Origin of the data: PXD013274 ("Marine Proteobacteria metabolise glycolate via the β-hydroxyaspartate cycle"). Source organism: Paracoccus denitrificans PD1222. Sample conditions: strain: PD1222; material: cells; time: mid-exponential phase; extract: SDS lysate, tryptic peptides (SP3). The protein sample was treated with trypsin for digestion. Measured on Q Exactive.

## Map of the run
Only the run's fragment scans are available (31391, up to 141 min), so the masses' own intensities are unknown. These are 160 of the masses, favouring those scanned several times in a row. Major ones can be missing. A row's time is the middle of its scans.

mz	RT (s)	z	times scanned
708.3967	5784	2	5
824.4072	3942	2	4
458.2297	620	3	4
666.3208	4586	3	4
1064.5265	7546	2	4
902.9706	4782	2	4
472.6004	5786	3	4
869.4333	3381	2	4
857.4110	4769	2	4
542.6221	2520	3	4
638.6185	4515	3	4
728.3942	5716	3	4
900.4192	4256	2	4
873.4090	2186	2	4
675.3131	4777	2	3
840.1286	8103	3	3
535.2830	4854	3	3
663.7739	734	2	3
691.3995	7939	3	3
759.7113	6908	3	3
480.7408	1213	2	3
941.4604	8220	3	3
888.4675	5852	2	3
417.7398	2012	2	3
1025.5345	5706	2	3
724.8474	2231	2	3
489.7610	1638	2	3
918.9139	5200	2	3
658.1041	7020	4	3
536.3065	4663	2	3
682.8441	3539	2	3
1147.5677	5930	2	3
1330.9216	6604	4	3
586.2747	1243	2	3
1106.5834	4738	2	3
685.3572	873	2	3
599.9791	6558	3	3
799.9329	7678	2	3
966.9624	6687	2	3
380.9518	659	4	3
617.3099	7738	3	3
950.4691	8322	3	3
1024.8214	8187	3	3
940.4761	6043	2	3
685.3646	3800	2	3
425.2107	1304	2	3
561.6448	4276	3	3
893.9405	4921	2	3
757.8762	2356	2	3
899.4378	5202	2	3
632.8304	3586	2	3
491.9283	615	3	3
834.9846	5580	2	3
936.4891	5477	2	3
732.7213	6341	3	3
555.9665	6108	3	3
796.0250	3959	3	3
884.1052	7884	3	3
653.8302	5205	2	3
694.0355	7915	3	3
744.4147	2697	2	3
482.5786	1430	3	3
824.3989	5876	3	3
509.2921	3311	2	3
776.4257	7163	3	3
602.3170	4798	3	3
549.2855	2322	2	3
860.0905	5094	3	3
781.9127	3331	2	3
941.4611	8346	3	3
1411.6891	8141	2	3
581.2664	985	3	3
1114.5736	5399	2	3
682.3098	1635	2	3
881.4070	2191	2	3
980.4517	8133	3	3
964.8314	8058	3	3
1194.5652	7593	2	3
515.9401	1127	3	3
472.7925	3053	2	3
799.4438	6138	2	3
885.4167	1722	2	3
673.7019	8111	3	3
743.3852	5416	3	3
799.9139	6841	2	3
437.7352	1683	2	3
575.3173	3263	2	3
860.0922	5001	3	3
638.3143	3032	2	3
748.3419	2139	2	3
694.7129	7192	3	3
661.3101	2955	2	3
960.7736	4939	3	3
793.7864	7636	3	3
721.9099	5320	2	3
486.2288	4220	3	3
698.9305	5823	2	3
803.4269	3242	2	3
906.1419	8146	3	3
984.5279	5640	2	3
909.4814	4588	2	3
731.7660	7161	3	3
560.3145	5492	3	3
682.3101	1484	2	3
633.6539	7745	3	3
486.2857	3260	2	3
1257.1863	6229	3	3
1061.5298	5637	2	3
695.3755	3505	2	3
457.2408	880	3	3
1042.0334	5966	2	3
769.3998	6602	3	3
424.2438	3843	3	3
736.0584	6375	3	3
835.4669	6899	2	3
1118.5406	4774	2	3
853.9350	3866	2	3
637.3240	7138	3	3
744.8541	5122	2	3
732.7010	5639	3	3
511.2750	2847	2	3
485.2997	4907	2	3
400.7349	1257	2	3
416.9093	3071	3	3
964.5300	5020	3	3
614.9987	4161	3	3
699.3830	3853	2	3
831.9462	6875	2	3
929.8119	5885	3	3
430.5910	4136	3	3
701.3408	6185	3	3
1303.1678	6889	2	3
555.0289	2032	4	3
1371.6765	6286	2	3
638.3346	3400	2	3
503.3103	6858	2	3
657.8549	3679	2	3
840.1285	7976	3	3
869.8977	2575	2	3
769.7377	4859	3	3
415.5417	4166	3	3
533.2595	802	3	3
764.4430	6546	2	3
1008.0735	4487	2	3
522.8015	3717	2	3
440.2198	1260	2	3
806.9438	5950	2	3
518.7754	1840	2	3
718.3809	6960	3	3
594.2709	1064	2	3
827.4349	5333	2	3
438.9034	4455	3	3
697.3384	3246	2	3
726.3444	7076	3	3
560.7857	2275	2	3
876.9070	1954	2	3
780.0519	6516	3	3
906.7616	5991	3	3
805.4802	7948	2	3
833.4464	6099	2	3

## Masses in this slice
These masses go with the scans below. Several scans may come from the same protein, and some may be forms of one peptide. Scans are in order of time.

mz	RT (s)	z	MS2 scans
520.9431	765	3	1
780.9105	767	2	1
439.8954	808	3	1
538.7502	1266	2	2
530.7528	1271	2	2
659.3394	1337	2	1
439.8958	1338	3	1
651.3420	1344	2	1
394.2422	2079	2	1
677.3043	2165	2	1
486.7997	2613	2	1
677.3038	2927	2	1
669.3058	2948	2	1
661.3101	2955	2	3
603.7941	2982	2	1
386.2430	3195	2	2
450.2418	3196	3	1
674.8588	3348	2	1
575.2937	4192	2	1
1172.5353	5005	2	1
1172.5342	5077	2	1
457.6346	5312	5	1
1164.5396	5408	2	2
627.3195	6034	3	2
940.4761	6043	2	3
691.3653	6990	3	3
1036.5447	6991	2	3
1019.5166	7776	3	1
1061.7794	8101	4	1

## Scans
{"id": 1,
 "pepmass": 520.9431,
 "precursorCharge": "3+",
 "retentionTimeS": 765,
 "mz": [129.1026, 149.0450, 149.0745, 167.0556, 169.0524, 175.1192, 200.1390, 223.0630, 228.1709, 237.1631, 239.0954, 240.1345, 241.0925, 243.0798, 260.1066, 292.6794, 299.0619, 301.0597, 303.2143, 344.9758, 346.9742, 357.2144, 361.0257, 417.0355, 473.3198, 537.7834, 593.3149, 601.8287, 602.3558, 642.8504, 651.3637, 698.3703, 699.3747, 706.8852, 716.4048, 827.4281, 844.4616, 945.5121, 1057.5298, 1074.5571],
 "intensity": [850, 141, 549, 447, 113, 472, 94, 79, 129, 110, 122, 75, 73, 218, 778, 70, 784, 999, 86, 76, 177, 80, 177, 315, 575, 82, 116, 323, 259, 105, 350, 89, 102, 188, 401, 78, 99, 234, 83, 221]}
Possible sequences:
#1 MQVKETQNEGLKR (confidence 0.99)
From: Trigger factor (tig, A1B0F4)
Fragment assignments: 175.1192: y1+, 303.2143: y2+, 473.3198: y4+, 237.1631: y4++, 716.4048: y6+, 844.4616: y7+, 945.5121: y8+, 1074.5571: y9+, 537.7834: y9++, 601.8287: y10++, 651.3637: y11++, 260.1066: b2+, 200.1390: y3-NH3++, 292.6794: y5-H2O++, 699.3747: y6-NH3+, 1057.5298: y9-NH3+, 593.3149: y10-NH3++, 642.8504: y11-NH3++, 706.8852: y12-NH3++, 243.0798: b2-NH3+, 228.1709: int(VK), 357.2144: int(VKE)

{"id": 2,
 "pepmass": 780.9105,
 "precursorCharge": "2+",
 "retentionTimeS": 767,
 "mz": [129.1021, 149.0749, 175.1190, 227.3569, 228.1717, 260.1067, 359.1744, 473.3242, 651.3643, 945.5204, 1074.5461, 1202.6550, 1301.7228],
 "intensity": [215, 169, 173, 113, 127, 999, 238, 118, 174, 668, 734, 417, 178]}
The same neutral mass as scan 1, at another charge and at about the same time. Shared peaks include that scan's b2+, y1+, y4+, y8+, y9+ and y11++.
Possible sequences:
#1 MQVKETQNEGLKR (confidence 0.99)
From: Trigger factor (tig, A1B0F4)
Fragment assignments: 175.1190: y1+, 473.3242: y4+, 945.5204: y8+, 1074.5461: y9+, 1202.6550: y10+, 1301.7228: y11+, 651.3643: y11++, 260.1067: b2+, 359.1744: b3+, 228.1717: int(VK)

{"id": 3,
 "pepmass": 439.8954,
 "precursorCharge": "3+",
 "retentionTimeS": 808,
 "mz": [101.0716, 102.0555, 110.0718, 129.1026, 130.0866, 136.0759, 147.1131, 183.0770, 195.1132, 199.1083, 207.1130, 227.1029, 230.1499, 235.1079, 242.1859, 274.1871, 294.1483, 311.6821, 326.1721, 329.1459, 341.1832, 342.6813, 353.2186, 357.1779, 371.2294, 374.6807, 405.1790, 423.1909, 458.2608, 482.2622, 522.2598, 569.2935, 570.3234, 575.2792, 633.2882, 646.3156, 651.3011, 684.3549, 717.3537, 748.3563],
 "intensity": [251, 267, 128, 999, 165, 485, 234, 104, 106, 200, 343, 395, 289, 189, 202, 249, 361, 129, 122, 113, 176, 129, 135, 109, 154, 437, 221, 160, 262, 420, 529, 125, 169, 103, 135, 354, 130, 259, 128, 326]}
Possible sequences:
#1 LKEAQPEVEM(+15.99)K (confidence 0.99)
From: Trigger factor (tig, A1B0F4)
Fragment assignments: 147.1131: y1+, 294.1483: y2+, 423.1909: y3+, 522.2598: y4+, 651.3011: y5+, 748.3563: y6+, 374.6807: y6++, 242.1859: b2+, 371.2294: b3+, 570.3234: b5+, 129.1026: y1-H2O+, 130.0866: y1-NH3+, 230.1499: y2-CH4SO+, 405.1790: y3-H2O+, 458.2608: y4-CH4SO+, 633.2882: y5-H2O+, 684.3549: y6-CH4SO+, 342.6813: y6-CH4SO++, 353.2186: b3-H2O+, 326.1721: int(PEV), 329.1459: int(EAQ), 101.0716: imm. Q, 102.0555: imm. E

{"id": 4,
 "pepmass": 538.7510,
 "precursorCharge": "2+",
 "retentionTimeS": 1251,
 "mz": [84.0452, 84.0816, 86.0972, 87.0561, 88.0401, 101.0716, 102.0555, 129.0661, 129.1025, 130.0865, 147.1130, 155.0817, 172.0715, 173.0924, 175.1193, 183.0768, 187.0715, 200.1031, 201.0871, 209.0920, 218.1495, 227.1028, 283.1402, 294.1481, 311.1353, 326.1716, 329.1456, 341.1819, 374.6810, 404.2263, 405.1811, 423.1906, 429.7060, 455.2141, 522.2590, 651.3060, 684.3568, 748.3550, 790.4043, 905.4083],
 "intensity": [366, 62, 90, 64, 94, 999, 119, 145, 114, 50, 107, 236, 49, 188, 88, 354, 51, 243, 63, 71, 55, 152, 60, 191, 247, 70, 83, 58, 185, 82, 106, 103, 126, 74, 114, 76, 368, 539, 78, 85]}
Against scan 3, the neutral mass is about 241.18 Da lighter. The peaks in common include that scan's y1+, y2+, y3+, y4+, y5+, y6+ and y6++. Moved by the same mass: scan 3's b5+ to 329.1456 (b3+ here).
Possible sequences:
#1 EAQPEVEM(+15.99)K (confidence 0.99)
From: Trigger factor (tig, A1B0F4)
Fragment assignments: 147.1130: y1+, 294.1481: y2+, 423.1906: y3+, 522.2590: y4+, 651.3060: y5+, 748.3550: y6+, 374.6810: y6++, 201.0871: b2+, 329.1456: b3+, 129.1025: y1-H2O+, 130.0865: y1-NH3+, 405.1811: y3-H2O+, 684.3568: y6-CH4SO+, 429.7060: y7-H2O++, 183.0768: b2-H2O+, 311.1353: b3-H2O+, 102.0555: a1+, 173.0924: a2+, 200.1031: int(AQ), 209.0920: int(PE-H2O), 227.1028: int(PE), 326.1716: int(PEV), 455.2141: int(PEVE), 84.0452: imm. E-H2O, 84.0816: imm. K-NH3, 101.0716: imm. Q

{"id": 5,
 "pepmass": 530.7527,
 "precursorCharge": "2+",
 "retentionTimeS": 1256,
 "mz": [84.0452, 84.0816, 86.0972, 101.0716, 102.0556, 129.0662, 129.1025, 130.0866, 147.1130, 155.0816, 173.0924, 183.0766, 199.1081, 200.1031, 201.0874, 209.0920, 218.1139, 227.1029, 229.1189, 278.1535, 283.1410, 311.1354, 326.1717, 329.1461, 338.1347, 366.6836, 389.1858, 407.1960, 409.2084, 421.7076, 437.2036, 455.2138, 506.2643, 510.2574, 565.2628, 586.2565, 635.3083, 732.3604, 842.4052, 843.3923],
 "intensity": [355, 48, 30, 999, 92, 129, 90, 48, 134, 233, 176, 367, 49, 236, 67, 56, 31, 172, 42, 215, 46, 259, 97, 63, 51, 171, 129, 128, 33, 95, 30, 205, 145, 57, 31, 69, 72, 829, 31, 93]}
Relative to scan 4, this peptide measures about 16.00 Da lighter. Recurring here: scan 4's b2+, b3+ and y1+. Moved by the same mass: scan 4's y2+ to 278.1535, y3+ to 407.1960, y4+ to 506.2643, y5+ to 635.3083, y6+ to 732.3604.
Possible sequences:
#1 EAQPEVEMK (confidence 0.99)
From: Trigger factor (tig, A1B0F4)
Fragment assignments: 147.1130: y1+, 278.1535: y2+, 407.1960: y3+, 506.2643: y4+, 635.3083: y5+, 732.3604: y6+, 366.6836: y6++, 201.0874: b2+, 329.1461: b3+, 129.1025: y1-H2O+, 130.0866: y1-NH3+, 389.1858: y3-H2O+, 842.4052: y7-H2O+, 843.3923: y7-NH3+, 421.7076: y7-H2O++, 183.0766: b2-H2O+, 311.1354: b3-H2O+, 102.0556: a1+, 173.0924: a2+, 199.1081: int(PE-CO), 200.1031: int(AQ), 209.0920: int(PE-H2O), 227.1029: int(PE), 229.1189: int(EV), 326.1717: int(PEV), 455.2138: int(PEVE), 586.2565: int(PEVEM), 84.0452: imm. E-H2O, 84.0816: imm. K-NH3, 101.0716: imm. Q

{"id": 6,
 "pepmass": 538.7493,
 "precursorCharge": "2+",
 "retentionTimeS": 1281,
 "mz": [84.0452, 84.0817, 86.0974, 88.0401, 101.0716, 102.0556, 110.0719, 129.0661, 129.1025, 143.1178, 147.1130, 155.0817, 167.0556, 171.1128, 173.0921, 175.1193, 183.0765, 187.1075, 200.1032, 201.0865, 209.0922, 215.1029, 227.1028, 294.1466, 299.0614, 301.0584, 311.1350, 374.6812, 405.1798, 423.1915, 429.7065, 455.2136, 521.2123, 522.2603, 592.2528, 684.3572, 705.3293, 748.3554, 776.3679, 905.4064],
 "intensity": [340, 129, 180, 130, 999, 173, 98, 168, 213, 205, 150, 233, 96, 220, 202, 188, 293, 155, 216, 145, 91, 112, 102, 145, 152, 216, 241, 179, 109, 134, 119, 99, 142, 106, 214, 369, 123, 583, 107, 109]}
The same precursor as scan 4. Recurring here: that scan's b2+, y1+, y2+, y3+, y4+, y6+ and y6++.
Possible sequences:
#1 EAQPEVEM(+15.99)K (confidence 0.99)
From: Trigger factor (tig, A1B0F4)
Fragment assignments: 147.1130: y1+, 294.1466: y2+, 423.1915: y3+, 522.2603: y4+, 748.3554: y6+, 374.6812: y6++, 201.0865: b2+, 129.1025: y1-H2O+, 405.1798: y3-H2O+, 684.3572: y6-CH4SO+, 429.7065: y7-H2O++, 183.0765: b2-H2O+, 311.1350: b3-H2O+, 102.0556: a1+, 173.0921: a2+, 455.2136: int(PEVE), 84.0452: imm. E-H2O, 84.0817: imm. K-NH3, 101.0716: imm. Q

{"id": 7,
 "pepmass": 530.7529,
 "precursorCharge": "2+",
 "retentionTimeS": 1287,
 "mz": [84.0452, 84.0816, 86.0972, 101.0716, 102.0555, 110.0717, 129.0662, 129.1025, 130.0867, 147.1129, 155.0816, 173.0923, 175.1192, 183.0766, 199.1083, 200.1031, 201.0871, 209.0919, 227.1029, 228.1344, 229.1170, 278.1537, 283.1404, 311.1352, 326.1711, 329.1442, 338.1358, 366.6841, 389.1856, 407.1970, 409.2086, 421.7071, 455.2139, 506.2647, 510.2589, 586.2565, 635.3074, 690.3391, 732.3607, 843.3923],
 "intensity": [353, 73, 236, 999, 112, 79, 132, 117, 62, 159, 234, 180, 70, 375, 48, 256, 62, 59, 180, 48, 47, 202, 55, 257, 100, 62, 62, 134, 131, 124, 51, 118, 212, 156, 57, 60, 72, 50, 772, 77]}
The same precursor as scan 5. Recurring here: that scan's b3+, y1+, y2+, y3+, y4+, y5+, y6+ and y6++.
Possible sequences:
#1 EAQPEVEMK (confidence 0.99)
From: Trigger factor (tig, A1B0F4)
Fragment assignments: 147.1129: y1+, 278.1537: y2+, 407.1970: y3+, 506.2647: y4+, 635.3074: y5+, 732.3607: y6+, 366.6841: y6++, 201.0871: b2+, 329.1442: b3+, 129.1025: y1-H2O+, 130.0867: y1-NH3+, 389.1856: y3-H2O+, 843.3923: y7-NH3+, 421.7071: y7-H2O++, 183.0766: b2-H2O+, 311.1352: b3-H2O+, 102.0555: a1+, 173.0923: a2+, 199.1083: int(PE-CO), 200.1031: int(AQ), 209.0919: int(PE-H2O), 227.1029: int(PE), 229.1170: int(EV), 326.1711: int(PEV), 455.2139: int(PEVE), 586.2565: int(PEVEM), 84.0452: imm. E-H2O, 84.0816: imm. K-NH3, 101.0716: imm. Q

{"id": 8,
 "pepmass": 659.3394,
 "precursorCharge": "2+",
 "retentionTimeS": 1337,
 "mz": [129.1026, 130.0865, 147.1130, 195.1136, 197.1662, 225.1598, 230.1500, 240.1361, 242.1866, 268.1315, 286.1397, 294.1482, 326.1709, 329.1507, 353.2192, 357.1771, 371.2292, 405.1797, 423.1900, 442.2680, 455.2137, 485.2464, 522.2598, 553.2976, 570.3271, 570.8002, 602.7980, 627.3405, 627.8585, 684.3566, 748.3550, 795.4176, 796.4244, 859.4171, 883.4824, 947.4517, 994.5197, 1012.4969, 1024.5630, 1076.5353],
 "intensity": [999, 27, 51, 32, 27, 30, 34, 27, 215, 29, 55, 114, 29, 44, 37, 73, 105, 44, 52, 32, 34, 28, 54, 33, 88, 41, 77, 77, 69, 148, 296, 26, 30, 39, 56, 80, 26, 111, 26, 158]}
The same neutral mass as scan 3, at another charge, but 9 min later. Shared peaks include that scan's b2+, b3+, b5+, y1+, y2+, y3+, y4+ and y6+.
Possible sequences:
#1 LKEAQPEVEM(+15.99)K (confidence 0.99)
From: Trigger factor (tig, A1B0F4)
Fragment assignments: 147.1130: y1+, 294.1482: y2+, 423.1900: y3+, 522.2598: y4+, 748.3550: y6+, 947.4517: y8+, 602.7980: y10++, 242.1866: b2+, 371.2292: b3+, 442.2680: b4+, 570.3271: b5+, 796.4244: b7+, 129.1026: y1-H2O+, 130.0865: y1-NH3+, 230.1500: y2-CH4SO+, 405.1797: y3-H2O+, 684.3566: y6-CH4SO+, 1012.4969: y9-CH4SO+, 570.8002: y10-CH4SO++, 225.1598: b2-NH3+, 353.2192: b3-H2O+, 553.2976: b5-NH3+, 627.3405: precursor-CH4SO++, 326.1709: int(PEV), 455.2137: int(PEVE)

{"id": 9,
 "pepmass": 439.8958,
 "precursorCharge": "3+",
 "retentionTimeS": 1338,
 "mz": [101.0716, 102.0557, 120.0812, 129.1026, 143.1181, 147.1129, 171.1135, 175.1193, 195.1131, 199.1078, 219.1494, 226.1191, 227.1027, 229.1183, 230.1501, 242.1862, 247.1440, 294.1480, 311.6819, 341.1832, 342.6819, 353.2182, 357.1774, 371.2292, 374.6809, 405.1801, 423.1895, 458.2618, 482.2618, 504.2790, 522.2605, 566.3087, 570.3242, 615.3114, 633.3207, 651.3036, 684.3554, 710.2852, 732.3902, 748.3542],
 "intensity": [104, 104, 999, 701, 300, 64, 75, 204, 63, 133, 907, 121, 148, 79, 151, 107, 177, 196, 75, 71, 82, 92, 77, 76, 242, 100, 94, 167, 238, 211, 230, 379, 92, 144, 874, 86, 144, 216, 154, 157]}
The same precursor as scan 3, but 9 min later. Recurring here: that scan's b5+, y1+, y2+, y3+, y4+, y5+, y6+ and y6++.
Possible sequences:
#1 LKEAQPEVEM(+15.99)K (confidence 0.99)
From: Trigger factor (tig, A1B0F4)
Fragment assignments: 147.1129: y1+, 294.1480: y2+, 423.1895: y3+, 522.2605: y4+, 651.3036: y5+, 748.3542: y6+, 374.6809: y6++, 242.1862: b2+, 371.2292: b3+, 570.3242: b5+, 129.1026: y1-H2O+, 230.1501: y2-CH4SO+, 405.1801: y3-H2O+, 458.2618: y4-CH4SO+, 684.3554: y6-CH4SO+, 342.6819: y6-CH4SO++, 353.2182: b3-H2O+, 101.0716: imm. Q, 102.0557: imm. E

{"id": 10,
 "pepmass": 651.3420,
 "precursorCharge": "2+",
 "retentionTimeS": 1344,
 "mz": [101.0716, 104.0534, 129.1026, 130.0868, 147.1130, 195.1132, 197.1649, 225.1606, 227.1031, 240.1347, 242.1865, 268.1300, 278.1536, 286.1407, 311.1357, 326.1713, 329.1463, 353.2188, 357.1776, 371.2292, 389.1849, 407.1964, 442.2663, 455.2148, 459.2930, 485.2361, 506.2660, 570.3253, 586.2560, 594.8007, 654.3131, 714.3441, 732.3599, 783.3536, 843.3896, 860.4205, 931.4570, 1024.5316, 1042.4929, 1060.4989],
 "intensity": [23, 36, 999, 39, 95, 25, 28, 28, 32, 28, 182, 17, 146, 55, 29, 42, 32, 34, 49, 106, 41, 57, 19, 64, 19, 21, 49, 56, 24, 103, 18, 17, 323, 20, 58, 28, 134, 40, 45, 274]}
Relative to scan 8, the neutral mass is about 15.99 Da lighter. Recurring here: scan 8's b2+, b3+, b4+, b5+ and y1+. Shifted by that mass: scan 8's y2+ to 278.1536, y3+ to 407.1964, y4+ to 506.2660, y6+ to 732.3599, y8+ to 931.4570.
Possible sequences:
#1 LKEAQPEVEMK (confidence 0.99)
From: Trigger factor (tig, A1B0F4)
Fragment assignments: 147.1130: y1+, 278.1536: y2+, 407.1964: y3+, 506.2660: y4+, 732.3599: y6+, 860.4205: y7+, 931.4570: y8+, 1060.4989: y9+, 594.8007: y10++, 242.1865: b2+, 371.2292: b3+, 442.2663: b4+, 570.3253: b5+, 1024.5316: b9+, 129.1026: y1-H2O+, 130.0868: y1-NH3+, 389.1849: y3-H2O+, 714.3441: y6-H2O+, 843.3896: y7-NH3+, 1042.4929: y9-H2O+, 225.1606: b2-NH3+, 353.2188: b3-H2O+, 227.1031: int(PE), 311.1357: int(EAQ-H2O), 326.1713: int(PEV), 329.1463: int(EAQ), 455.2148: int(PEVE), 586.2560: int(PEVEM), 101.0716: imm. Q, 104.0534: imm. M

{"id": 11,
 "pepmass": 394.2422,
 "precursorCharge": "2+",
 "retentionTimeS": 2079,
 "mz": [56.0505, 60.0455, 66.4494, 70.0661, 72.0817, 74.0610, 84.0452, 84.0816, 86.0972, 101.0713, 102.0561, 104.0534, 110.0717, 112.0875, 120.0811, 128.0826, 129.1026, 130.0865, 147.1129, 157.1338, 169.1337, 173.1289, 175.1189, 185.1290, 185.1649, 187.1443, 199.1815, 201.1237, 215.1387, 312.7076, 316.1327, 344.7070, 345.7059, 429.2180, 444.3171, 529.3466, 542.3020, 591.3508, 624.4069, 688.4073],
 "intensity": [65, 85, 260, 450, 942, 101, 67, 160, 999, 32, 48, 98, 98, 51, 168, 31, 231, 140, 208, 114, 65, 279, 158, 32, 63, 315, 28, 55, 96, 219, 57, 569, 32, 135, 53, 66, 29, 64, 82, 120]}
Possible sequences:
#1 VPM(+15.99)ALLK (confidence 0.98)
From: Trigger factor (tig, A1B0F4)
Fragment assignments: 147.1129: y1+, 444.3171: y4+, 591.3508: y5+, 688.4073: y6+, 344.7070: y6++, 129.1026: y1-H2O+, 130.0865: y1-NH3+, 624.4069: y6-CH4SO+, 312.7076: y6-CH4SO++, 169.1337: a2+, 157.1338: int(AL-CO), 185.1290: int(AL), 316.1327: int(PM(+15.99)A), 429.2180: int(PM(+15.99)AL), 542.3020: int(PM(+15.99)ALL), 70.0661: imm. P, 72.0817: imm. V, 84.0816: imm. K-NH3, 86.0972: imm. L/I, 104.0534: imm. M

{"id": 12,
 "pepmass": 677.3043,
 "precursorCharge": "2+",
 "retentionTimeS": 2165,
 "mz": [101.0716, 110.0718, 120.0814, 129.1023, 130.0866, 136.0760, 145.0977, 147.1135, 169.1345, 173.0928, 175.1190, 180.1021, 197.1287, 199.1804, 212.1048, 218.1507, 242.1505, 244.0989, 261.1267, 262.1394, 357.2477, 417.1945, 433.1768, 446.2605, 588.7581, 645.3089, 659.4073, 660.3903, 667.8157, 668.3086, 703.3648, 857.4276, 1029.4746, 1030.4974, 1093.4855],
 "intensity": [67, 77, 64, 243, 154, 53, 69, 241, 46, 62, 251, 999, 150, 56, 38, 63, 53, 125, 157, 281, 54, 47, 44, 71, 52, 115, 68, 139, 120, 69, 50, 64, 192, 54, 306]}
Possible sequences:
#1 IM(+15.99)GDAM(+15.99)QEAIDK (confidence 0.99)
From: Trigger factor (tig, A1B0F4)
Fragment assignments: 147.1135: y1+, 262.1394: y2+, 446.2605: y4+, 703.3648: y6+, 1093.4855: y10+, 261.1267: b2+, 433.1768: b4+, 129.1023: y1-H2O+, 130.0866: y1-NH3+, 417.1945: y7-NH3++, 197.1287: b2-CH4SO+, 645.3089: precursor-CH4SO++, 668.3086: precursor-H2O++, 101.0716: imm. Q

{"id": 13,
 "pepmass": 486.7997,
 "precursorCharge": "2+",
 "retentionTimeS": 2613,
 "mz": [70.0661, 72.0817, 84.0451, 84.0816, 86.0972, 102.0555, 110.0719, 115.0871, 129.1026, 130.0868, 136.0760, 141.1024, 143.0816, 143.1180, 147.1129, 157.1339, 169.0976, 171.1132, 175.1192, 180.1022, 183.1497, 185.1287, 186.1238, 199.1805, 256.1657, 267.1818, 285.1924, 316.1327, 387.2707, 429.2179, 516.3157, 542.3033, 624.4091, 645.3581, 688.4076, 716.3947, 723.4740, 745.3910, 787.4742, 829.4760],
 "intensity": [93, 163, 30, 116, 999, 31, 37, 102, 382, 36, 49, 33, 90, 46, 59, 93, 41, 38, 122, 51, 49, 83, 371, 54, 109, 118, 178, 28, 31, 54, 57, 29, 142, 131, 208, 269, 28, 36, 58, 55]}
Possible sequences:
#1 GKVPM(+15.99)ALLK (confidence 0.90)
From: Trigger factor (tig, A1B0F4)
Fragment assignments: 147.1129: y1+, 688.4076: y6+, 787.4742: y7+, 186.1238: b2+, 285.1924: b3+, 129.1026: y1-H2O+, 130.0868: y1-NH3+, 624.4091: y6-CH4SO+, 723.4740: y7-CH4SO+, 169.0976: b2-NH3+, 267.1818: b3-H2O+, 157.1339: int(AL-CO), 185.1287: int(AL), 316.1327: int(PM(+15.99)A), 429.2179: int(PM(+15.99)AL), 542.3033: int(PM(+15.99)ALL), 70.0661: imm. P, 72.0817: imm. V, 84.0816: imm. K-NH3, 86.0972: imm. L/I

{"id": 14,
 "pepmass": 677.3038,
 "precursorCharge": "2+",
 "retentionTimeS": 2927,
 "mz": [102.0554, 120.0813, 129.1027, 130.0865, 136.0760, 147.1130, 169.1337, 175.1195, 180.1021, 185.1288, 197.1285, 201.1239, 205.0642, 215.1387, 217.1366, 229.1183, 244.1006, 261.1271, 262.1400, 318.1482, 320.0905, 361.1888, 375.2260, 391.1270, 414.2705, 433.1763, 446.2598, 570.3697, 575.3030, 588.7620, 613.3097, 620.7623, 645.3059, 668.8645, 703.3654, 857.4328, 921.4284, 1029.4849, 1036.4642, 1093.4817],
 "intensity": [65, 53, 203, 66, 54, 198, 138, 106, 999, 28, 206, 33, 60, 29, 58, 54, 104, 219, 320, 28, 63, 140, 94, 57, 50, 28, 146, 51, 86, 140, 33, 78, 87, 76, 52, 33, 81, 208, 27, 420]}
Same precursor as scan 12, but 13 min later. Shared peaks include that scan's b2+, b4+, y1+, y2+, y4+, y6+ and y10+.
Possible sequences:
#1 IM(+15.99)GDAM(+15.99)QEAIDK (confidence 0.99)
From: Trigger factor (tig, A1B0F4)
Fragment assignments: 147.1130: y1+, 262.1400: y2+, 375.2260: y3+, 446.2598: y4+, 575.3030: y5+, 703.3654: y6+, 921.4284: y8+, 1036.4642: y9+, 1093.4817: y10+, 620.7623: y11++, 261.1271: b2+, 318.1482: b3+, 433.1763: b4+, 129.1027: y1-H2O+, 130.0865: y1-NH3+, 857.4328: y8-CH4SO+, 1029.4849: y10-CH4SO+, 588.7620: y11-CH4SO++, 197.1285: b2-CH4SO+, 645.3059: precursor-CH4SO++, 320.0905: int(M(+15.99)GD), 391.1270: int(M(+15.99)GDA), 102.0554: imm. E

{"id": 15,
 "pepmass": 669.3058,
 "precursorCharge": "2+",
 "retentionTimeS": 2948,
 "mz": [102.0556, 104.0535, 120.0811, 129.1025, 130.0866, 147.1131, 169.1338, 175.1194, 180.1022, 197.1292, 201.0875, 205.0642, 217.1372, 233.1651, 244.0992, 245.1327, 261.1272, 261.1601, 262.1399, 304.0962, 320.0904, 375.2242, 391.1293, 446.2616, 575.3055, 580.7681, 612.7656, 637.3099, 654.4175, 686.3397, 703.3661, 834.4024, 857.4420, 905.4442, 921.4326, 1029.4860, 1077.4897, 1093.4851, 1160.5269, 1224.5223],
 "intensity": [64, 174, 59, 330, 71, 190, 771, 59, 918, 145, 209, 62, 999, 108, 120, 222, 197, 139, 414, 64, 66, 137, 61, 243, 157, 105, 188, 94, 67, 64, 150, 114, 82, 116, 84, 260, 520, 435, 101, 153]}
Compared with scan 14, the neutral mass is about 16.00 Da lighter. Shared peaks include that scan's b2+, y1+, y2+, y3+, y4+, y5+ and y6+. Shifted by that mass, divided by the ion's charge: that scan's y8+ to 905.4442, y10+ to 1077.4897, y11++ to 612.7656.
Possible sequences:
#1 IM(+15.99)GDAMQEAIDK (confidence 0.98)
From: Trigger factor (tig, A1B0F4)
Fragment assignments: 147.1131: y1+, 262.1399: y2+, 375.2242: y3+, 446.2616: y4+, 575.3055: y5+, 703.3661: y6+, 834.4024: y7+, 905.4442: y8+, 1077.4897: y10+, 1224.5223: y11+, 612.7656: y11++, 261.1272: b2+, 129.1025: y1-H2O+, 130.0866: y1-NH3+, 686.3397: y6-NH3+, 1160.5269: y11-CH4SO+, 580.7681: y11-CH4SO++, 197.1292: b2-CH4SO+, 637.3099: precursor-CH4SO++, 320.0904: int(M(+15.99)GD), 391.1293: int(M(+15.99)GDA), 102.0556: imm. E, 104.0535: imm. M

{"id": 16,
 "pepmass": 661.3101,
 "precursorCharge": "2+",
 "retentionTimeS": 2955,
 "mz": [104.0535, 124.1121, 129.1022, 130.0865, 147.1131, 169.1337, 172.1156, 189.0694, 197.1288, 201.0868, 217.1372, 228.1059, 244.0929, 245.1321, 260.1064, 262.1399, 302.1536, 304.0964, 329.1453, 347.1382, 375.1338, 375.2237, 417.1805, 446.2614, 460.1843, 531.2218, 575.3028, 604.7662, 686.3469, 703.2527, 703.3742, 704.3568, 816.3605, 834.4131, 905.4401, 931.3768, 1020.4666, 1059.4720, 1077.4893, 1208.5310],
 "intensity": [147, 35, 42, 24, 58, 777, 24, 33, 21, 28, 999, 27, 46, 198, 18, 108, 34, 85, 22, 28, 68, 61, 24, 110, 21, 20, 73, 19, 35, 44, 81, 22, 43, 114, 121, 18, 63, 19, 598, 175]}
Compared with scan 15, this peptide measures about 15.99 Da lighter. Shared peaks include scan 15's y1+, y2+, y3+, y4+, y5+, y8+ and y10+. Shifted by that mass, divided by the ion's charge: that scan's b2+ to 245.1321, y11+ to 1208.5310, y11++ to 604.7662.
Possible sequences:
#1 IMGDAMQEAIDK (confidence 0.99)
From: Trigger factor (tig, A1B0F4)
Fragment assignments: 147.1131: y1+, 262.1399: y2+, 375.2237: y3+, 446.2614: y4+, 575.3028: y5+, 905.4401: y8+, 1020.4666: y9+, 1077.4893: y10+, 1208.5310: y11+, 604.7662: y11++, 245.1321: b2+, 302.1536: b3+, 417.1805: b4+, 129.1022: y1-H2O+, 130.0865: y1-NH3+, 1059.4720: y10-H2O+, 217.1372: a2+, 189.0694: int(MG), 201.0868: int(EA), 244.0929: int(GDA), 260.1064: int(MQ), 304.0964: int(MGD), 329.1453: int(QEA), 375.1338: int(MGDA), 460.1843: int(AMQE), 104.0535: imm. M

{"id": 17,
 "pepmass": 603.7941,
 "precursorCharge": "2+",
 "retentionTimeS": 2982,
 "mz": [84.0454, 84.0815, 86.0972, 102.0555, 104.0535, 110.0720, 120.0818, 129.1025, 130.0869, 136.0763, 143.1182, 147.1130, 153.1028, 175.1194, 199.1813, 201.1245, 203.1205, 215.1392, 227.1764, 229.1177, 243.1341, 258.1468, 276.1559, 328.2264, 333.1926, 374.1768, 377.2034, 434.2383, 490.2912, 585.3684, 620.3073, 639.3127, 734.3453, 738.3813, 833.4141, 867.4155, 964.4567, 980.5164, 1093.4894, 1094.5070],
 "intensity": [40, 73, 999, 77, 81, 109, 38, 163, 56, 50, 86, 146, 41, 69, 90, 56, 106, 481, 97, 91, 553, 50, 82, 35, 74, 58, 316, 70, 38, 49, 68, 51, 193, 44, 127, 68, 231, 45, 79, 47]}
Possible sequences:
#1 IEMVNGETWK (confidence 0.99)
From: Trigger factor (tig, A1B0F4)
Fragment assignments: 147.1130: y1+, 333.1926: y2+, 434.2383: y3+, 620.3073: y5+, 734.3453: y6+, 833.4141: y7+, 964.4567: y8+, 1093.4894: y9+, 243.1341: b2+, 374.1768: b3+, 129.1025: y1-H2O+, 130.0869: y1-NH3+, 215.1392: a2+, 84.0454: imm. E-H2O, 84.0815: imm. K-NH3, 86.0972: imm. L/I, 102.0555: imm. E, 104.0535: imm. M

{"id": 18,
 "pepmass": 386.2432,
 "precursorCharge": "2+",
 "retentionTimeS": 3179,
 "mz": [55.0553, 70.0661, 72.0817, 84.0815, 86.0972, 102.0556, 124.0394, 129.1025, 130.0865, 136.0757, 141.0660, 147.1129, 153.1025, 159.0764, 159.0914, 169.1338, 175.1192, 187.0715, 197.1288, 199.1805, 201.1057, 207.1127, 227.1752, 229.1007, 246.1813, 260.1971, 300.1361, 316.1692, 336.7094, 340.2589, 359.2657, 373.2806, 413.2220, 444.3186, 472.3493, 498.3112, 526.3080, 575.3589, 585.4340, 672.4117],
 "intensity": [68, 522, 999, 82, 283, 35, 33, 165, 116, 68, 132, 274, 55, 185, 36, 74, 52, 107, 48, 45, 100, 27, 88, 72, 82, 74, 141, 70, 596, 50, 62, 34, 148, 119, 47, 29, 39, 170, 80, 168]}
Against scan 11, this peptide measures about 16.00 Da lighter. The peaks in common include scan 11's y1+ and y4+. Shifted by that mass, divided by the ion's charge: that scan's y5+ to 575.3589, y6+ to 672.4117, y6++ to 336.7094.
Possible sequences:
#1 VPMALLK (confidence 0.99)
From: Trigger factor (tig, A1B0F4)
Fragment assignments: 147.1129: y1+, 260.1971: y2+, 373.2806: y3+, 444.3186: y4+, 575.3589: y5+, 672.4117: y6+, 336.7094: y6++, 197.1288: b2+, 129.1025: y1-H2O+, 130.0865: y1-NH3+, 169.1338: a2+, 199.1805: int(LL-CO), 201.1057: int(PM-CO), 227.1752: int(LL), 229.1007: int(PM), 300.1361: int(PMA), 316.1692: int(MAL), 413.2220: int(PMAL), 526.3080: int(PMALL), 70.0661: imm. P, 72.0817: imm. V, 84.0815: imm. K-NH3, 86.0972: imm. L/I

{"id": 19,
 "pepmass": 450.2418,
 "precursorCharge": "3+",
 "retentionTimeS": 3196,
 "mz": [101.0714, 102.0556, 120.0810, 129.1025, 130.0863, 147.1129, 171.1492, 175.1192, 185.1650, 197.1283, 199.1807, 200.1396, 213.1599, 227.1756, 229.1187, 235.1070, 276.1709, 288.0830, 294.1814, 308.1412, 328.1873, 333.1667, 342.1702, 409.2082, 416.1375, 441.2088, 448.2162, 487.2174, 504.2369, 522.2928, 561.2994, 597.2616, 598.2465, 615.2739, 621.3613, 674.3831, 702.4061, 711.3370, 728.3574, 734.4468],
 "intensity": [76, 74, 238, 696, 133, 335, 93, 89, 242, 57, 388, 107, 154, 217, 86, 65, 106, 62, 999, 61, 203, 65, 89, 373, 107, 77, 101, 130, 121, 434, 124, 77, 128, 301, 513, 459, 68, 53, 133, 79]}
Possible sequences:
#1 AKDGDQIVIDFK (confidence 0.99)
From: Trigger factor (tig, A1B0F4)
Fragment assignments: 147.1129: y1+, 294.1814: y2+, 409.2082: y3+, 522.2928: y4+, 621.3613: y5+, 734.4468: y6+, 200.1396: b2+, 487.2174: b5+, 615.2739: b6+, 308.1412: b6++, 728.3574: b7+, 129.1025: y1-H2O+, 130.0863: y1-NH3+, 276.1709: y2-H2O+, 235.1070: b5-H2O++, 597.2616: b6-H2O+, 598.2465: b6-NH3+, 711.3370: b7-NH3+, 185.1650: int(IV-CO), 213.1599: int(IV), 229.1187: int(ID), 288.0830: int(DGD), 328.1873: int(VID), 101.0714: imm. Q, 120.0810: imm. F

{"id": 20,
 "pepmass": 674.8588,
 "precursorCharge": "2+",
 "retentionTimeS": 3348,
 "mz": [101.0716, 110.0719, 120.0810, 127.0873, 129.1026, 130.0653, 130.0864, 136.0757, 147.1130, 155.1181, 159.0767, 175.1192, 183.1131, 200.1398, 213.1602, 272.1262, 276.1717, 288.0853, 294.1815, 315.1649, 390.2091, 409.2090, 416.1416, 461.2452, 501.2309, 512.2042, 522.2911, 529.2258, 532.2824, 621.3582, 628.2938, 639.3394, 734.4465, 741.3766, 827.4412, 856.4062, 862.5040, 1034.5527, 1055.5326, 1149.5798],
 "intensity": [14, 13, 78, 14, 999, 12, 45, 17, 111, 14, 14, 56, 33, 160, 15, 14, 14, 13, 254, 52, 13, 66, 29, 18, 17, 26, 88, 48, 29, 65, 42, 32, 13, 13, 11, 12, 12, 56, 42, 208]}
The same neutral mass as scan 19, at another charge, but 3 min later. Recurring here: that scan's b2+, y1+, y2+, y3+, y4+, y5+ and y6+.
Possible sequences:
#1 AKDGDQIVIDFK (confidence 0.99)
From: Trigger factor (tig, A1B0F4)
Fragment assignments: 147.1130: y1+, 294.1815: y2+, 409.2090: y3+, 522.2911: y4+, 621.3582: y5+, 734.4465: y6+, 862.5040: y7+, 1034.5527: y9+, 1149.5798: y10+, 639.3394: y11++, 200.1398: b2+, 315.1649: b3+, 1055.5326: b10+, 129.1026: y1-H2O+, 130.0864: y1-NH3+, 276.1717: y2-H2O+, 183.1131: b2-NH3+, 213.1602: int(IV), 288.0853: int(DGD), 416.1416: int(DGDQ), 101.0716: imm. Q, 120.0810: imm. F

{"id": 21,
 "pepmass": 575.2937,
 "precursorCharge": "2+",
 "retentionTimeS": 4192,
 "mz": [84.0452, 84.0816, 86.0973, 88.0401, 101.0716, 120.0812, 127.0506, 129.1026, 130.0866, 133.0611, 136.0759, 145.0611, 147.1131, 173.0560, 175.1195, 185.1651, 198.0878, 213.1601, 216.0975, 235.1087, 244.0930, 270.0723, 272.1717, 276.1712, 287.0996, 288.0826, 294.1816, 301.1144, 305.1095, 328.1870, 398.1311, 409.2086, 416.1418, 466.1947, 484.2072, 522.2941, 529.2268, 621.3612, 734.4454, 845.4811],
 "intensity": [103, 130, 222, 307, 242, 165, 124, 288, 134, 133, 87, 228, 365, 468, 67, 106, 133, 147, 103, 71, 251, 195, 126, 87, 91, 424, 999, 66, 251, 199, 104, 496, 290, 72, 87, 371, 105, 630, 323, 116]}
Against scan 20, this peptide measures about 199.13 Da lighter. Recurring here: that scan's y1+, y2+, y3+, y4+, y5+ and y6+.
Possible sequences:
#1 DGDQIVIDFK (confidence 0.99)
From: Trigger factor (tig, A1B0F4)
Fragment assignments: 147.1131: y1+, 294.1816: y2+, 409.2086: y3+, 522.2941: y4+, 621.3612: y5+, 734.4454: y6+, 173.0560: b2+, 288.0826: b3+, 416.1418: b4+, 529.2268: b5+, 129.1026: y1-H2O+, 130.0866: y1-NH3+, 276.1712: y2-H2O+, 845.4811: y7-NH3+, 270.0723: b3-H2O+, 398.1311: b4-H2O+, 88.0401: a1+, 145.0611: a2+, 185.1651: int(IV-CO), 213.1601: int(IV), 216.0975: int(DQ-CO), 244.0930: int(DQ), 301.1144: int(GDQ), 328.1870: int(VID), 84.0452: imm. Q-NH3, 84.0816: imm. K-NH3, 86.0973: imm. L/I, 101.0716: imm. Q, 120.0812: imm. F

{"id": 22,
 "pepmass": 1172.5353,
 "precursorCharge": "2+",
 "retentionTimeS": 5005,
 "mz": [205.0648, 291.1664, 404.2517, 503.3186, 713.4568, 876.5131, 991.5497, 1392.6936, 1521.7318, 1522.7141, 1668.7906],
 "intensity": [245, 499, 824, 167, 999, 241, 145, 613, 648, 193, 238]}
Possible sequences:
#1 GM(+15.99)VDGEAFEGGSAEDYPLVLGSK (confidence 0.90)
From: Trigger factor (tig, A1B0F4)
Fragment assignments: 291.1664: y3+, 404.2517: y4+, 503.3186: y5+, 713.4568: y7+, 876.5131: y8+, 991.5497: y9+, 1392.6936: y14+, 1521.7318: y15+, 1668.7906: y16+, 205.0648: b2+

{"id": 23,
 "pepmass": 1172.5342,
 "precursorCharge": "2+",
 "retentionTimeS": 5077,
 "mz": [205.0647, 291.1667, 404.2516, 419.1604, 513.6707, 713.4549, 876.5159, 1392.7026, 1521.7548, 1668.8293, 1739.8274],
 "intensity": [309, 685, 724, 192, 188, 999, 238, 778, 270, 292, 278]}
The same precursor as scan 22. Recurring here: scan 22's b2+, y3+, y4+, y7+, y8+, y14+ and y15+.
Possible sequences:
#1 GM(+15.99)VDGEAFEGGSAEDYPLVLGSK (confidence 0.90)
From: Trigger factor (tig, A1B0F4)
Fragment assignments: 291.1667: y3+, 404.2516: y4+, 713.4549: y7+, 876.5159: y8+, 1392.7026: y14+, 1521.7548: y15+, 1668.8293: y16+, 205.0647: b2+, 419.1604: b4+

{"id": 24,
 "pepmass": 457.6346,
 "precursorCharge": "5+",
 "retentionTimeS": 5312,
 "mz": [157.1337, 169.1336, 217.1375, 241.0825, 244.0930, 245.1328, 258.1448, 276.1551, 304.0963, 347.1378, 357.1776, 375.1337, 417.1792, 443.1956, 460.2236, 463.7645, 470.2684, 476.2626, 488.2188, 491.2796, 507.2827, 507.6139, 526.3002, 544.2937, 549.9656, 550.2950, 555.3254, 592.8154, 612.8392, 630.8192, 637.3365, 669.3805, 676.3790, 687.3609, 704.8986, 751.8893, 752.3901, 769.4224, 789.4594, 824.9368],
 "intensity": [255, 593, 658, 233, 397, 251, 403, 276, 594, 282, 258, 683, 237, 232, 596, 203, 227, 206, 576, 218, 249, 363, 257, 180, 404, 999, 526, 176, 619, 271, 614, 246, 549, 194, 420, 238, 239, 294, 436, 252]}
Possible sequences:
#1 IMGDAMQEAIDKALRDHLEK (confidence 0.99)
From: Trigger factor (tig, A1B0F4)
Fragment assignments: 276.1551: y2+, 526.3002: y4+, 491.2796: y8++, 555.3254: y9++, 612.8392: y10++, 669.3805: y11++, 704.8986: y12++, 470.2684: y12+++, 769.4224: y13++, 245.1328: b2+, 417.1792: b4+, 488.2188: b5+, 258.1448: y2-H2O+, 824.9368: y14-NH3++, 217.1375: a2+, 460.2236: a5+, 244.0930: int(GDA), 304.0963: int(MGD), 375.1337: int(MGDA)

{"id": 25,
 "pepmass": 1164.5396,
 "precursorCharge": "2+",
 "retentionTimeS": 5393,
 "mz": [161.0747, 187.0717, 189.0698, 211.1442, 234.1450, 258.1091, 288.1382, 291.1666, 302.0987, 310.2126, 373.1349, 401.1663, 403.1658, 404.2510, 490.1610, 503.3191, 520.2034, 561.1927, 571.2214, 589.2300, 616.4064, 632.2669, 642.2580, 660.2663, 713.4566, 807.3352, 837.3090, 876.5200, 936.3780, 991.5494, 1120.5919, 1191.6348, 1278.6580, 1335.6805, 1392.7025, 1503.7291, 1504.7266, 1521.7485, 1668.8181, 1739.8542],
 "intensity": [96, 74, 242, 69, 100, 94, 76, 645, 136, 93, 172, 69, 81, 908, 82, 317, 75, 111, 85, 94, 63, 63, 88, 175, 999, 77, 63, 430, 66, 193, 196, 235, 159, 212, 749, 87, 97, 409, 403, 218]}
Compared with scan 23, this peptide measures about 15.99 Da lighter. Recurring here: that scan's y3+, y4+, y7+, y8+, y14+, y15+ and y16+. Moved by the same mass: scan 23's b2+ to 189.0698, b4+ to 403.1658.
Possible sequences:
#1 GMVDGEAFEGGSAEDYPLVLGSK (confidence 0.99)
From: Trigger factor (tig, A1B0F4)
Fragment assignments: 234.1450: y2+, 291.1666: y3+, 404.2510: y4+, 503.3191: y5+, 616.4064: y6+, 713.4566: y7+, 876.5200: y8+, 991.5494: y9+, 1120.5919: y10+, 1191.6348: y11+, 1278.6580: y12+, 1335.6805: y13+, 1392.7025: y14+, 1521.7485: y15+, 1668.8181: y16+, 1739.8542: y17+, 189.0698: b2+, 288.1382: b3+, 403.1658: b4+, 589.2300: b6+, 660.2663: b7+, 807.3352: b8+, 936.3780: b9+, 1503.7291: y15-H2O+, 1504.7266: y15-NH3+, 571.2214: b6-H2O+, 642.2580: b7-H2O+, 161.0747: a2+, 187.0717: int(GE), 211.1442: int(PL), 258.1091: int(GEA), 302.0987: int(DGE), 310.2126: int(PLV), 373.1349: int(DGEA), 401.1663: int(VDGE)

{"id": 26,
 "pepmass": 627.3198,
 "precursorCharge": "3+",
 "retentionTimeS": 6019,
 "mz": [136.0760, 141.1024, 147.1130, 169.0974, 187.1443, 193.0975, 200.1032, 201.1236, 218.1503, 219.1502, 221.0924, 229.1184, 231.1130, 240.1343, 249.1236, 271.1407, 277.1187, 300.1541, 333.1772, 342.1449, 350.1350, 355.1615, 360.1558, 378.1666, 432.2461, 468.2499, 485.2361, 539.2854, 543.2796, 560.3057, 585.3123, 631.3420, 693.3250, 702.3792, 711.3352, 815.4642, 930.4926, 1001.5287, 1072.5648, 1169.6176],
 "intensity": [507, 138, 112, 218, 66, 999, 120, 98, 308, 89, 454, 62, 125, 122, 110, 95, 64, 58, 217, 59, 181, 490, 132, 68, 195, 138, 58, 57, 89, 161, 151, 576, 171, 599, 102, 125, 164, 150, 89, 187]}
Possible sequences:
#1 GYEFTLPAADLAAQVDAK (confidence 0.99)
From: Trigger factor (tig, A1B0F4)
Fragment assignments: 147.1130: y1+, 218.1503: y2+, 333.1772: y3+, 432.2461: y4+, 560.3057: y5+, 631.3420: y6+, 702.3792: y7+, 815.4642: y8+, 930.4926: y9+, 1001.5287: y10+, 1072.5648: y11+, 1169.6176: y12+, 585.3123: y12++, 221.0924: b2+, 350.1350: b3+, 711.3352: b6+, 201.1236: y2-NH3+, 543.2796: y5-NH3+, 693.3250: b6-H2O+, 193.0975: a2+, 141.1024: int(PA-CO), 169.0974: int(PA), 200.1032: int(AQ), 229.1184: int(DL), 231.1130: int(FT-H2O), 240.1343: int(PAA), 249.1236: int(FT), 271.1407: int(AAQ), 277.1187: int(EF), 300.1541: int(ADL), 355.1615: int(PAAD), 360.1558: int(EFT-H2O), 378.1666: int(EFT), 539.2854: int(PAADLA), 136.0760: imm. Y

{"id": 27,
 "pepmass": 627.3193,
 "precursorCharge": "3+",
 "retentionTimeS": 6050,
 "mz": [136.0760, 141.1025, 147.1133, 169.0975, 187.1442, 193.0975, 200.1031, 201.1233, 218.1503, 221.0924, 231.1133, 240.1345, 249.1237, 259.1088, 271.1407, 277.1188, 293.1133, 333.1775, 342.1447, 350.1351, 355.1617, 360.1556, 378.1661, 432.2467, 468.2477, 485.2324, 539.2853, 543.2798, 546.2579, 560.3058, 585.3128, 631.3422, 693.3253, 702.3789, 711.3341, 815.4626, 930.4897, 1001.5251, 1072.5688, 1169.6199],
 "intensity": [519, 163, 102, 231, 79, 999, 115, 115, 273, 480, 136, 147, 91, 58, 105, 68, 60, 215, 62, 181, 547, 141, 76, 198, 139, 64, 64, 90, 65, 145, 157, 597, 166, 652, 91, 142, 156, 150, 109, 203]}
The same precursor as scan 26. Shared peaks include scan 26's y6+, y7+, y8+, y9+, y10+, y11+, y12+ and y12++.
Possible sequences:
#1 GYEFTLPAADLAAQVDAK (confidence 0.99)
From: Trigger factor (tig, A1B0F4)
Fragment assignments: 147.1133: y1+, 218.1503: y2+, 333.1775: y3+, 432.2467: y4+, 560.3058: y5+, 631.3422: y6+, 702.3789: y7+, 815.4626: y8+, 930.4897: y9+, 1001.5251: y10+, 1072.5688: y11+, 1169.6199: y12+, 585.3128: y12++, 221.0924: b2+, 350.1351: b3+, 711.3341: b6+, 201.1233: y2-NH3+, 543.2798: y5-NH3+, 693.3253: b6-H2O+, 193.0975: a2+, 141.1025: int(PA-CO), 169.0975: int(PA), 200.1031: int(AQ), 231.1133: int(FT-H2O), 240.1345: int(PAA), 249.1237: int(FT), 259.1088: int(EF-H2O), 271.1407: int(AAQ), 277.1188: int(EF), 293.1133: int(YE), 355.1617: int(PAAD), 360.1556: int(EFT-H2O), 378.1661: int(EFT), 468.2477: int(PAADL), 539.2853: int(PAADLA), 136.0760: imm. Y

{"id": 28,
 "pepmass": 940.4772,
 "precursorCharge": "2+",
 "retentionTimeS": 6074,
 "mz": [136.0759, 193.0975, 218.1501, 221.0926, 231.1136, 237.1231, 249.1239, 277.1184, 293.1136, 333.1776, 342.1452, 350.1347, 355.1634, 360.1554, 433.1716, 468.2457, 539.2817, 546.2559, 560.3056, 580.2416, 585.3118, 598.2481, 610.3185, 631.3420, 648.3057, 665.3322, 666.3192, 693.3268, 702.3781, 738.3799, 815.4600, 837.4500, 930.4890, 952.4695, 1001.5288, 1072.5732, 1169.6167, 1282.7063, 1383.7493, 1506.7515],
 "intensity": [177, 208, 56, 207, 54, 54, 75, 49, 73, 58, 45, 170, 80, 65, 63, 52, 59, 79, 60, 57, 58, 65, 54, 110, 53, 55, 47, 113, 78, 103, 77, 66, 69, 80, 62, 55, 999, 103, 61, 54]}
The same neutral mass as scan 26, at another charge. Shared peaks include that scan's y6+, y7+, y8+, y9+, y10+, y11+, y12+ and y12++.
Possible sequences:
#1 GYEFTLPAADLAAQVDAK (confidence 0.99)
From: Trigger factor (tig, A1B0F4)
Fragment assignments: 218.1501: y2+, 333.1776: y3+, 560.3056: y5+, 631.3420: y6+, 702.3781: y7+, 815.4600: y8+, 930.4890: y9+, 1001.5288: y10+, 1072.5732: y11+, 1169.6167: y12+, 585.3118: y12++, 1282.7063: y13+, 1383.7493: y14+, 221.0926: b2+, 350.1347: b3+, 598.2481: b5+, 580.2416: b5-H2O+, 693.3268: b6-H2O+, 193.0975: a2+, 231.1136: int(FT-H2O), 249.1239: int(FT), 277.1184: int(EF), 293.1136: int(YE), 355.1634: int(PAAD), 468.2457: int(PAADL), 539.2817: int(PAADLA), 136.0759: imm. Y

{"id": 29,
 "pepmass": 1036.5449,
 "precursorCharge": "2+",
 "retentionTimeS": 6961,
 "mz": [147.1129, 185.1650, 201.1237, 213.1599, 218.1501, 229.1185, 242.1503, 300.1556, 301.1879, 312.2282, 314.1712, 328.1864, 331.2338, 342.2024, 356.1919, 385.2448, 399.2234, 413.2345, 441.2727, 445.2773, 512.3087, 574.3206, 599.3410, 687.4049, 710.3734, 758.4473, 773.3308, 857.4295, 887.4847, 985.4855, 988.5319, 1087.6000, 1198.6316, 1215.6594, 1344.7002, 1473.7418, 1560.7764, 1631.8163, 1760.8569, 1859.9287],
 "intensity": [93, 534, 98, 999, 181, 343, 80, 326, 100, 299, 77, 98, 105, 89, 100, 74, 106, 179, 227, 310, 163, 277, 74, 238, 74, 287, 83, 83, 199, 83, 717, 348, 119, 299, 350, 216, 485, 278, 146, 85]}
Possible sequences:
#1 LVVEASEEQVTEALENLAK (confidence 0.99)
From: Trigger factor (tig, A1B0F4)
Fragment assignments: 147.1129: y1+, 218.1501: y2+, 331.2338: y3+, 445.2773: y4+, 574.3206: y5+, 687.4049: y6+, 758.4473: y7+, 887.4847: y8+, 988.5319: y9+, 1087.6000: y10+, 1215.6594: y11+, 1344.7002: y12+, 1473.7418: y13+, 1560.7764: y14+, 1631.8163: y15+, 1760.8569: y16+, 1859.9287: y17+, 213.1599: b2+, 312.2282: b3+, 441.2727: b4+, 512.3087: b5+, 599.3410: b6+, 857.4295: b8+, 985.4855: b9+, 201.1237: y2-NH3+, 1198.6316: y11-NH3+, 710.3734: b7-H2O+, 185.1650: a2+, 229.1185: int(VE), 300.1556: int(VEA), 314.1712: int(EAL), 328.1864: int(VVE), 399.2234: int(VVEA)

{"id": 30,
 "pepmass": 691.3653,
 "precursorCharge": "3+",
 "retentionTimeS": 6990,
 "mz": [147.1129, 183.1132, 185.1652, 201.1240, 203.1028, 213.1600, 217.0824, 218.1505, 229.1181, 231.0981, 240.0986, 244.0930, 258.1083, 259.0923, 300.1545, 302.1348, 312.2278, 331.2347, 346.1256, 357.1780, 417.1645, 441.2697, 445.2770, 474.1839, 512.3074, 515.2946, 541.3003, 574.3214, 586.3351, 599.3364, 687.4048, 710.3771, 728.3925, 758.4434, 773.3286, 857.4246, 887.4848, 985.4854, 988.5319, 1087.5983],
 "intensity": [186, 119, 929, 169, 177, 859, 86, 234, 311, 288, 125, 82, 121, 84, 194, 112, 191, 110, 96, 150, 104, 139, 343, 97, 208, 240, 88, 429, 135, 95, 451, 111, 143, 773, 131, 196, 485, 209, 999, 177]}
The same neutral mass as scan 29, at another charge and at about the same time. Shared peaks include scan 29's y3+, y4+, y5+, y6+, y7+, y8+, y9+ and y10+.
Possible sequences:
#1 LVVEASEEQVTEALENLAK (confidence 0.99)
From: Trigger factor (tig, A1B0F4)
Fragment assignments: 147.1129: y1+, 218.1505: y2+, 331.2347: y3+, 445.2770: y4+, 574.3214: y5+, 687.4048: y6+, 758.4434: y7+, 887.4848: y8+, 988.5319: y9+, 1087.5983: y10+, 213.1600: b2+, 312.2278: b3+, 441.2697: b4+, 512.3074: b5+, 599.3364: b6+, 857.4246: b8+, 985.4854: b9+, 201.1240: y2-NH3+, 710.3771: b7-H2O+, 185.1652: a2+, 203.1028: int(TE-CO), 217.0824: int(SE), 229.1181: int(VE), 231.0981: int(TE), 240.0986: int(EQ-H2O), 244.0930: int(EN), 258.1083: int(EQ), 259.0923: int(EE), 300.1545: int(VEA), 302.1348: int(TEA), 346.1256: int(SEE), 357.1780: int(EQV), 417.1645: int(EASE), 474.1839: int(SEEQ)

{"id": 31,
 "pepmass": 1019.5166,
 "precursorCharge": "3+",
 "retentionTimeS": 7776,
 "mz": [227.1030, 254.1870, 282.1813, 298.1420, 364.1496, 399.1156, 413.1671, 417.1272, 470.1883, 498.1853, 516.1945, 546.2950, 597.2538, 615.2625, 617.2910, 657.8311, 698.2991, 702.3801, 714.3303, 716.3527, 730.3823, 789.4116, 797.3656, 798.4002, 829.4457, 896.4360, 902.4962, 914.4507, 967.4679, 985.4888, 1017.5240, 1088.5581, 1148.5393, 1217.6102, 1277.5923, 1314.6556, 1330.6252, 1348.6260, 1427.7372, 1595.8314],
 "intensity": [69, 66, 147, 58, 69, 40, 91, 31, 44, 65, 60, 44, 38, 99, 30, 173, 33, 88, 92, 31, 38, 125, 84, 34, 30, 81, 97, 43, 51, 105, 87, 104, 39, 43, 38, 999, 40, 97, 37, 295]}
Possible sequences:
#1 EGDDVVVTVAYEALPAIPEADLSGVELER (confidence 0.99)
From: Trigger factor (tig, A1B0F4)
Fragment assignments: 546.2950: y4+, 702.3801: y6+, 789.4116: y7+, 902.4962: y8+, 1017.5240: y9+, 1088.5581: y10+, 1217.6102: y11+, 1314.6556: y12+, 657.8311: y12++, 1427.7372: y13+, 1595.8314: y15+, 417.1272: b4+, 516.1945: b5+, 615.2625: b6+, 714.3303: b7+, 914.4507: b9+, 985.4888: b10+, 1148.5393: b11+, 1277.5923: b12+, 1348.6260: b13+, 399.1156: b4-H2O+, 498.1853: b5-H2O+, 597.2538: b6-H2O+, 797.3656: b8-H2O+, 896.4360: b9-H2O+, 967.4679: b10-H2O+, 1330.6252: b13-H2O+, 227.1030: int(PE), 282.1813: int(ALP), 298.1420: int(PEA), 364.1496: int(AYE), 413.1671: int(PEAD)

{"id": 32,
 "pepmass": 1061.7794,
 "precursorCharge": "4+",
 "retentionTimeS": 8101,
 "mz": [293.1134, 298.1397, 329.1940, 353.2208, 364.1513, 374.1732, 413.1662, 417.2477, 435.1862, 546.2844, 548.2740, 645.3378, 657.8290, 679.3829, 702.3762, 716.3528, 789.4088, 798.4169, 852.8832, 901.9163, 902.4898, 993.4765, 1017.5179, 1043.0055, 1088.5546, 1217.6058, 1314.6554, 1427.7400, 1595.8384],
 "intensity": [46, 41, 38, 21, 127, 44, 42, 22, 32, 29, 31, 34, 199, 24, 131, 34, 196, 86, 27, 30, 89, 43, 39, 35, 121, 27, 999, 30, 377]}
Against scan 31, this peptide measures about 1187.56 Da heavier. Shared peaks include scan 31's y8+, y9+, y10+, y11+, y12+, y12++, y13+ and y15+.
Possible sequences:
#1 IEMVNGETWKEGDDVVVTVAYEALPAIPEADLSGVELER (confidence 0.90)
From: Trigger factor (tig, A1B0F4)
Fragment assignments: 417.2477: y3+, 546.2844: y4+, 702.3762: y6+, 789.4088: y7+, 902.4898: y8+, 1017.5179: y9+, 1088.5546: y10+, 1217.6058: y11+, 1314.6554: y12+, 657.8290: y12++, 1427.7400: y13+, 1595.8384: y15+, 798.4169: y15++, 374.1732: b3+, 901.9163: b16++, 1043.0055: b19-NH3++, 293.1134: int(YE), 298.1397: int(PEA), 353.2208: int(ALPA), 364.1513: int(AYE), 413.1662: int(PEAD), 435.1862: int(AYEA)

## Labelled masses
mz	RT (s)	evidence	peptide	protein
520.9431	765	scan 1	MQVKETQNEGLKR	tig
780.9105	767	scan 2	MQVKETQNEGLKR	tig
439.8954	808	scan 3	LKEAQPEVEM(+15.99)K	tig
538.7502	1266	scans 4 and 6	EAQPEVEM(+15.99)K	tig
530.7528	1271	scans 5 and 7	EAQPEVEMK	tig
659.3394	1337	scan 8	LKEAQPEVEM(+15.99)K	tig
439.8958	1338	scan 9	LKEAQPEVEM(+15.99)K	tig
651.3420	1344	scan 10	LKEAQPEVEMK	tig
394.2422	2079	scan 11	VPM(+15.99)ALLK	tig
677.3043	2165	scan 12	IM(+15.99)GDAM(+15.99)QEAIDK	tig
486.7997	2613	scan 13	GKVPM(+15.99)ALLK	tig
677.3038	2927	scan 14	IM(+15.99)GDAM(+15.99)QEAIDK	tig
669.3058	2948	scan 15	IM(+15.99)GDAMQEAIDK	tig
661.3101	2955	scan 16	IMGDAMQEAIDK	tig
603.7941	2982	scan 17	IEMVNGETWK	tig
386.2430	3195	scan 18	VPMALLK	tig
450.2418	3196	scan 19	AKDGDQIVIDFK	tig
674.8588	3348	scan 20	AKDGDQIVIDFK	tig
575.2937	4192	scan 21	DGDQIVIDFK	tig
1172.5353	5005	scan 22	GM(+15.99)VDGEAFEGGSAEDYPLVLGSK	tig
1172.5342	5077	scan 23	GM(+15.99)VDGEAFEGGSAEDYPLVLGSK	tig
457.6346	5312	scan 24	IMGDAMQEAIDKALRDHLEK	tig
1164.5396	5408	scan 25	GMVDGEAFEGGSAEDYPLVLGSK	tig
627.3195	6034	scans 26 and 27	GYEFTLPAADLAAQVDAK	tig
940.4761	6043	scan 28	GYEFTLPAADLAAQVDAK	tig
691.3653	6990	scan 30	LVVEASEEQVTEALENLAK	tig
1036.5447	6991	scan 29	LVVEASEEQVTEALENLAK	tig
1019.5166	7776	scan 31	EGDDVVVTVAYEALPAIPEADLSGVELER	tig
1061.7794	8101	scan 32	IEMVNGETWKEGDDVVVTVAYEALPAIPEADLSGVELER	tig

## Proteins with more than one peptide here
- Scans 1, 2, 3, 4, 5, 6, 7, 8, 9, 10, 11, 12, 13, 14, 15, 16, 17, 18, 19, 20, 21, 22, 23, 24, 25, 26, 27, 28, 29, 30, 31 and 32: 15 peptides of Trigger factor (tig, A1B0F4). These scans cover residues 1-42, 47-55, 62-81, 92-149 and 163-197 of its 444 residues.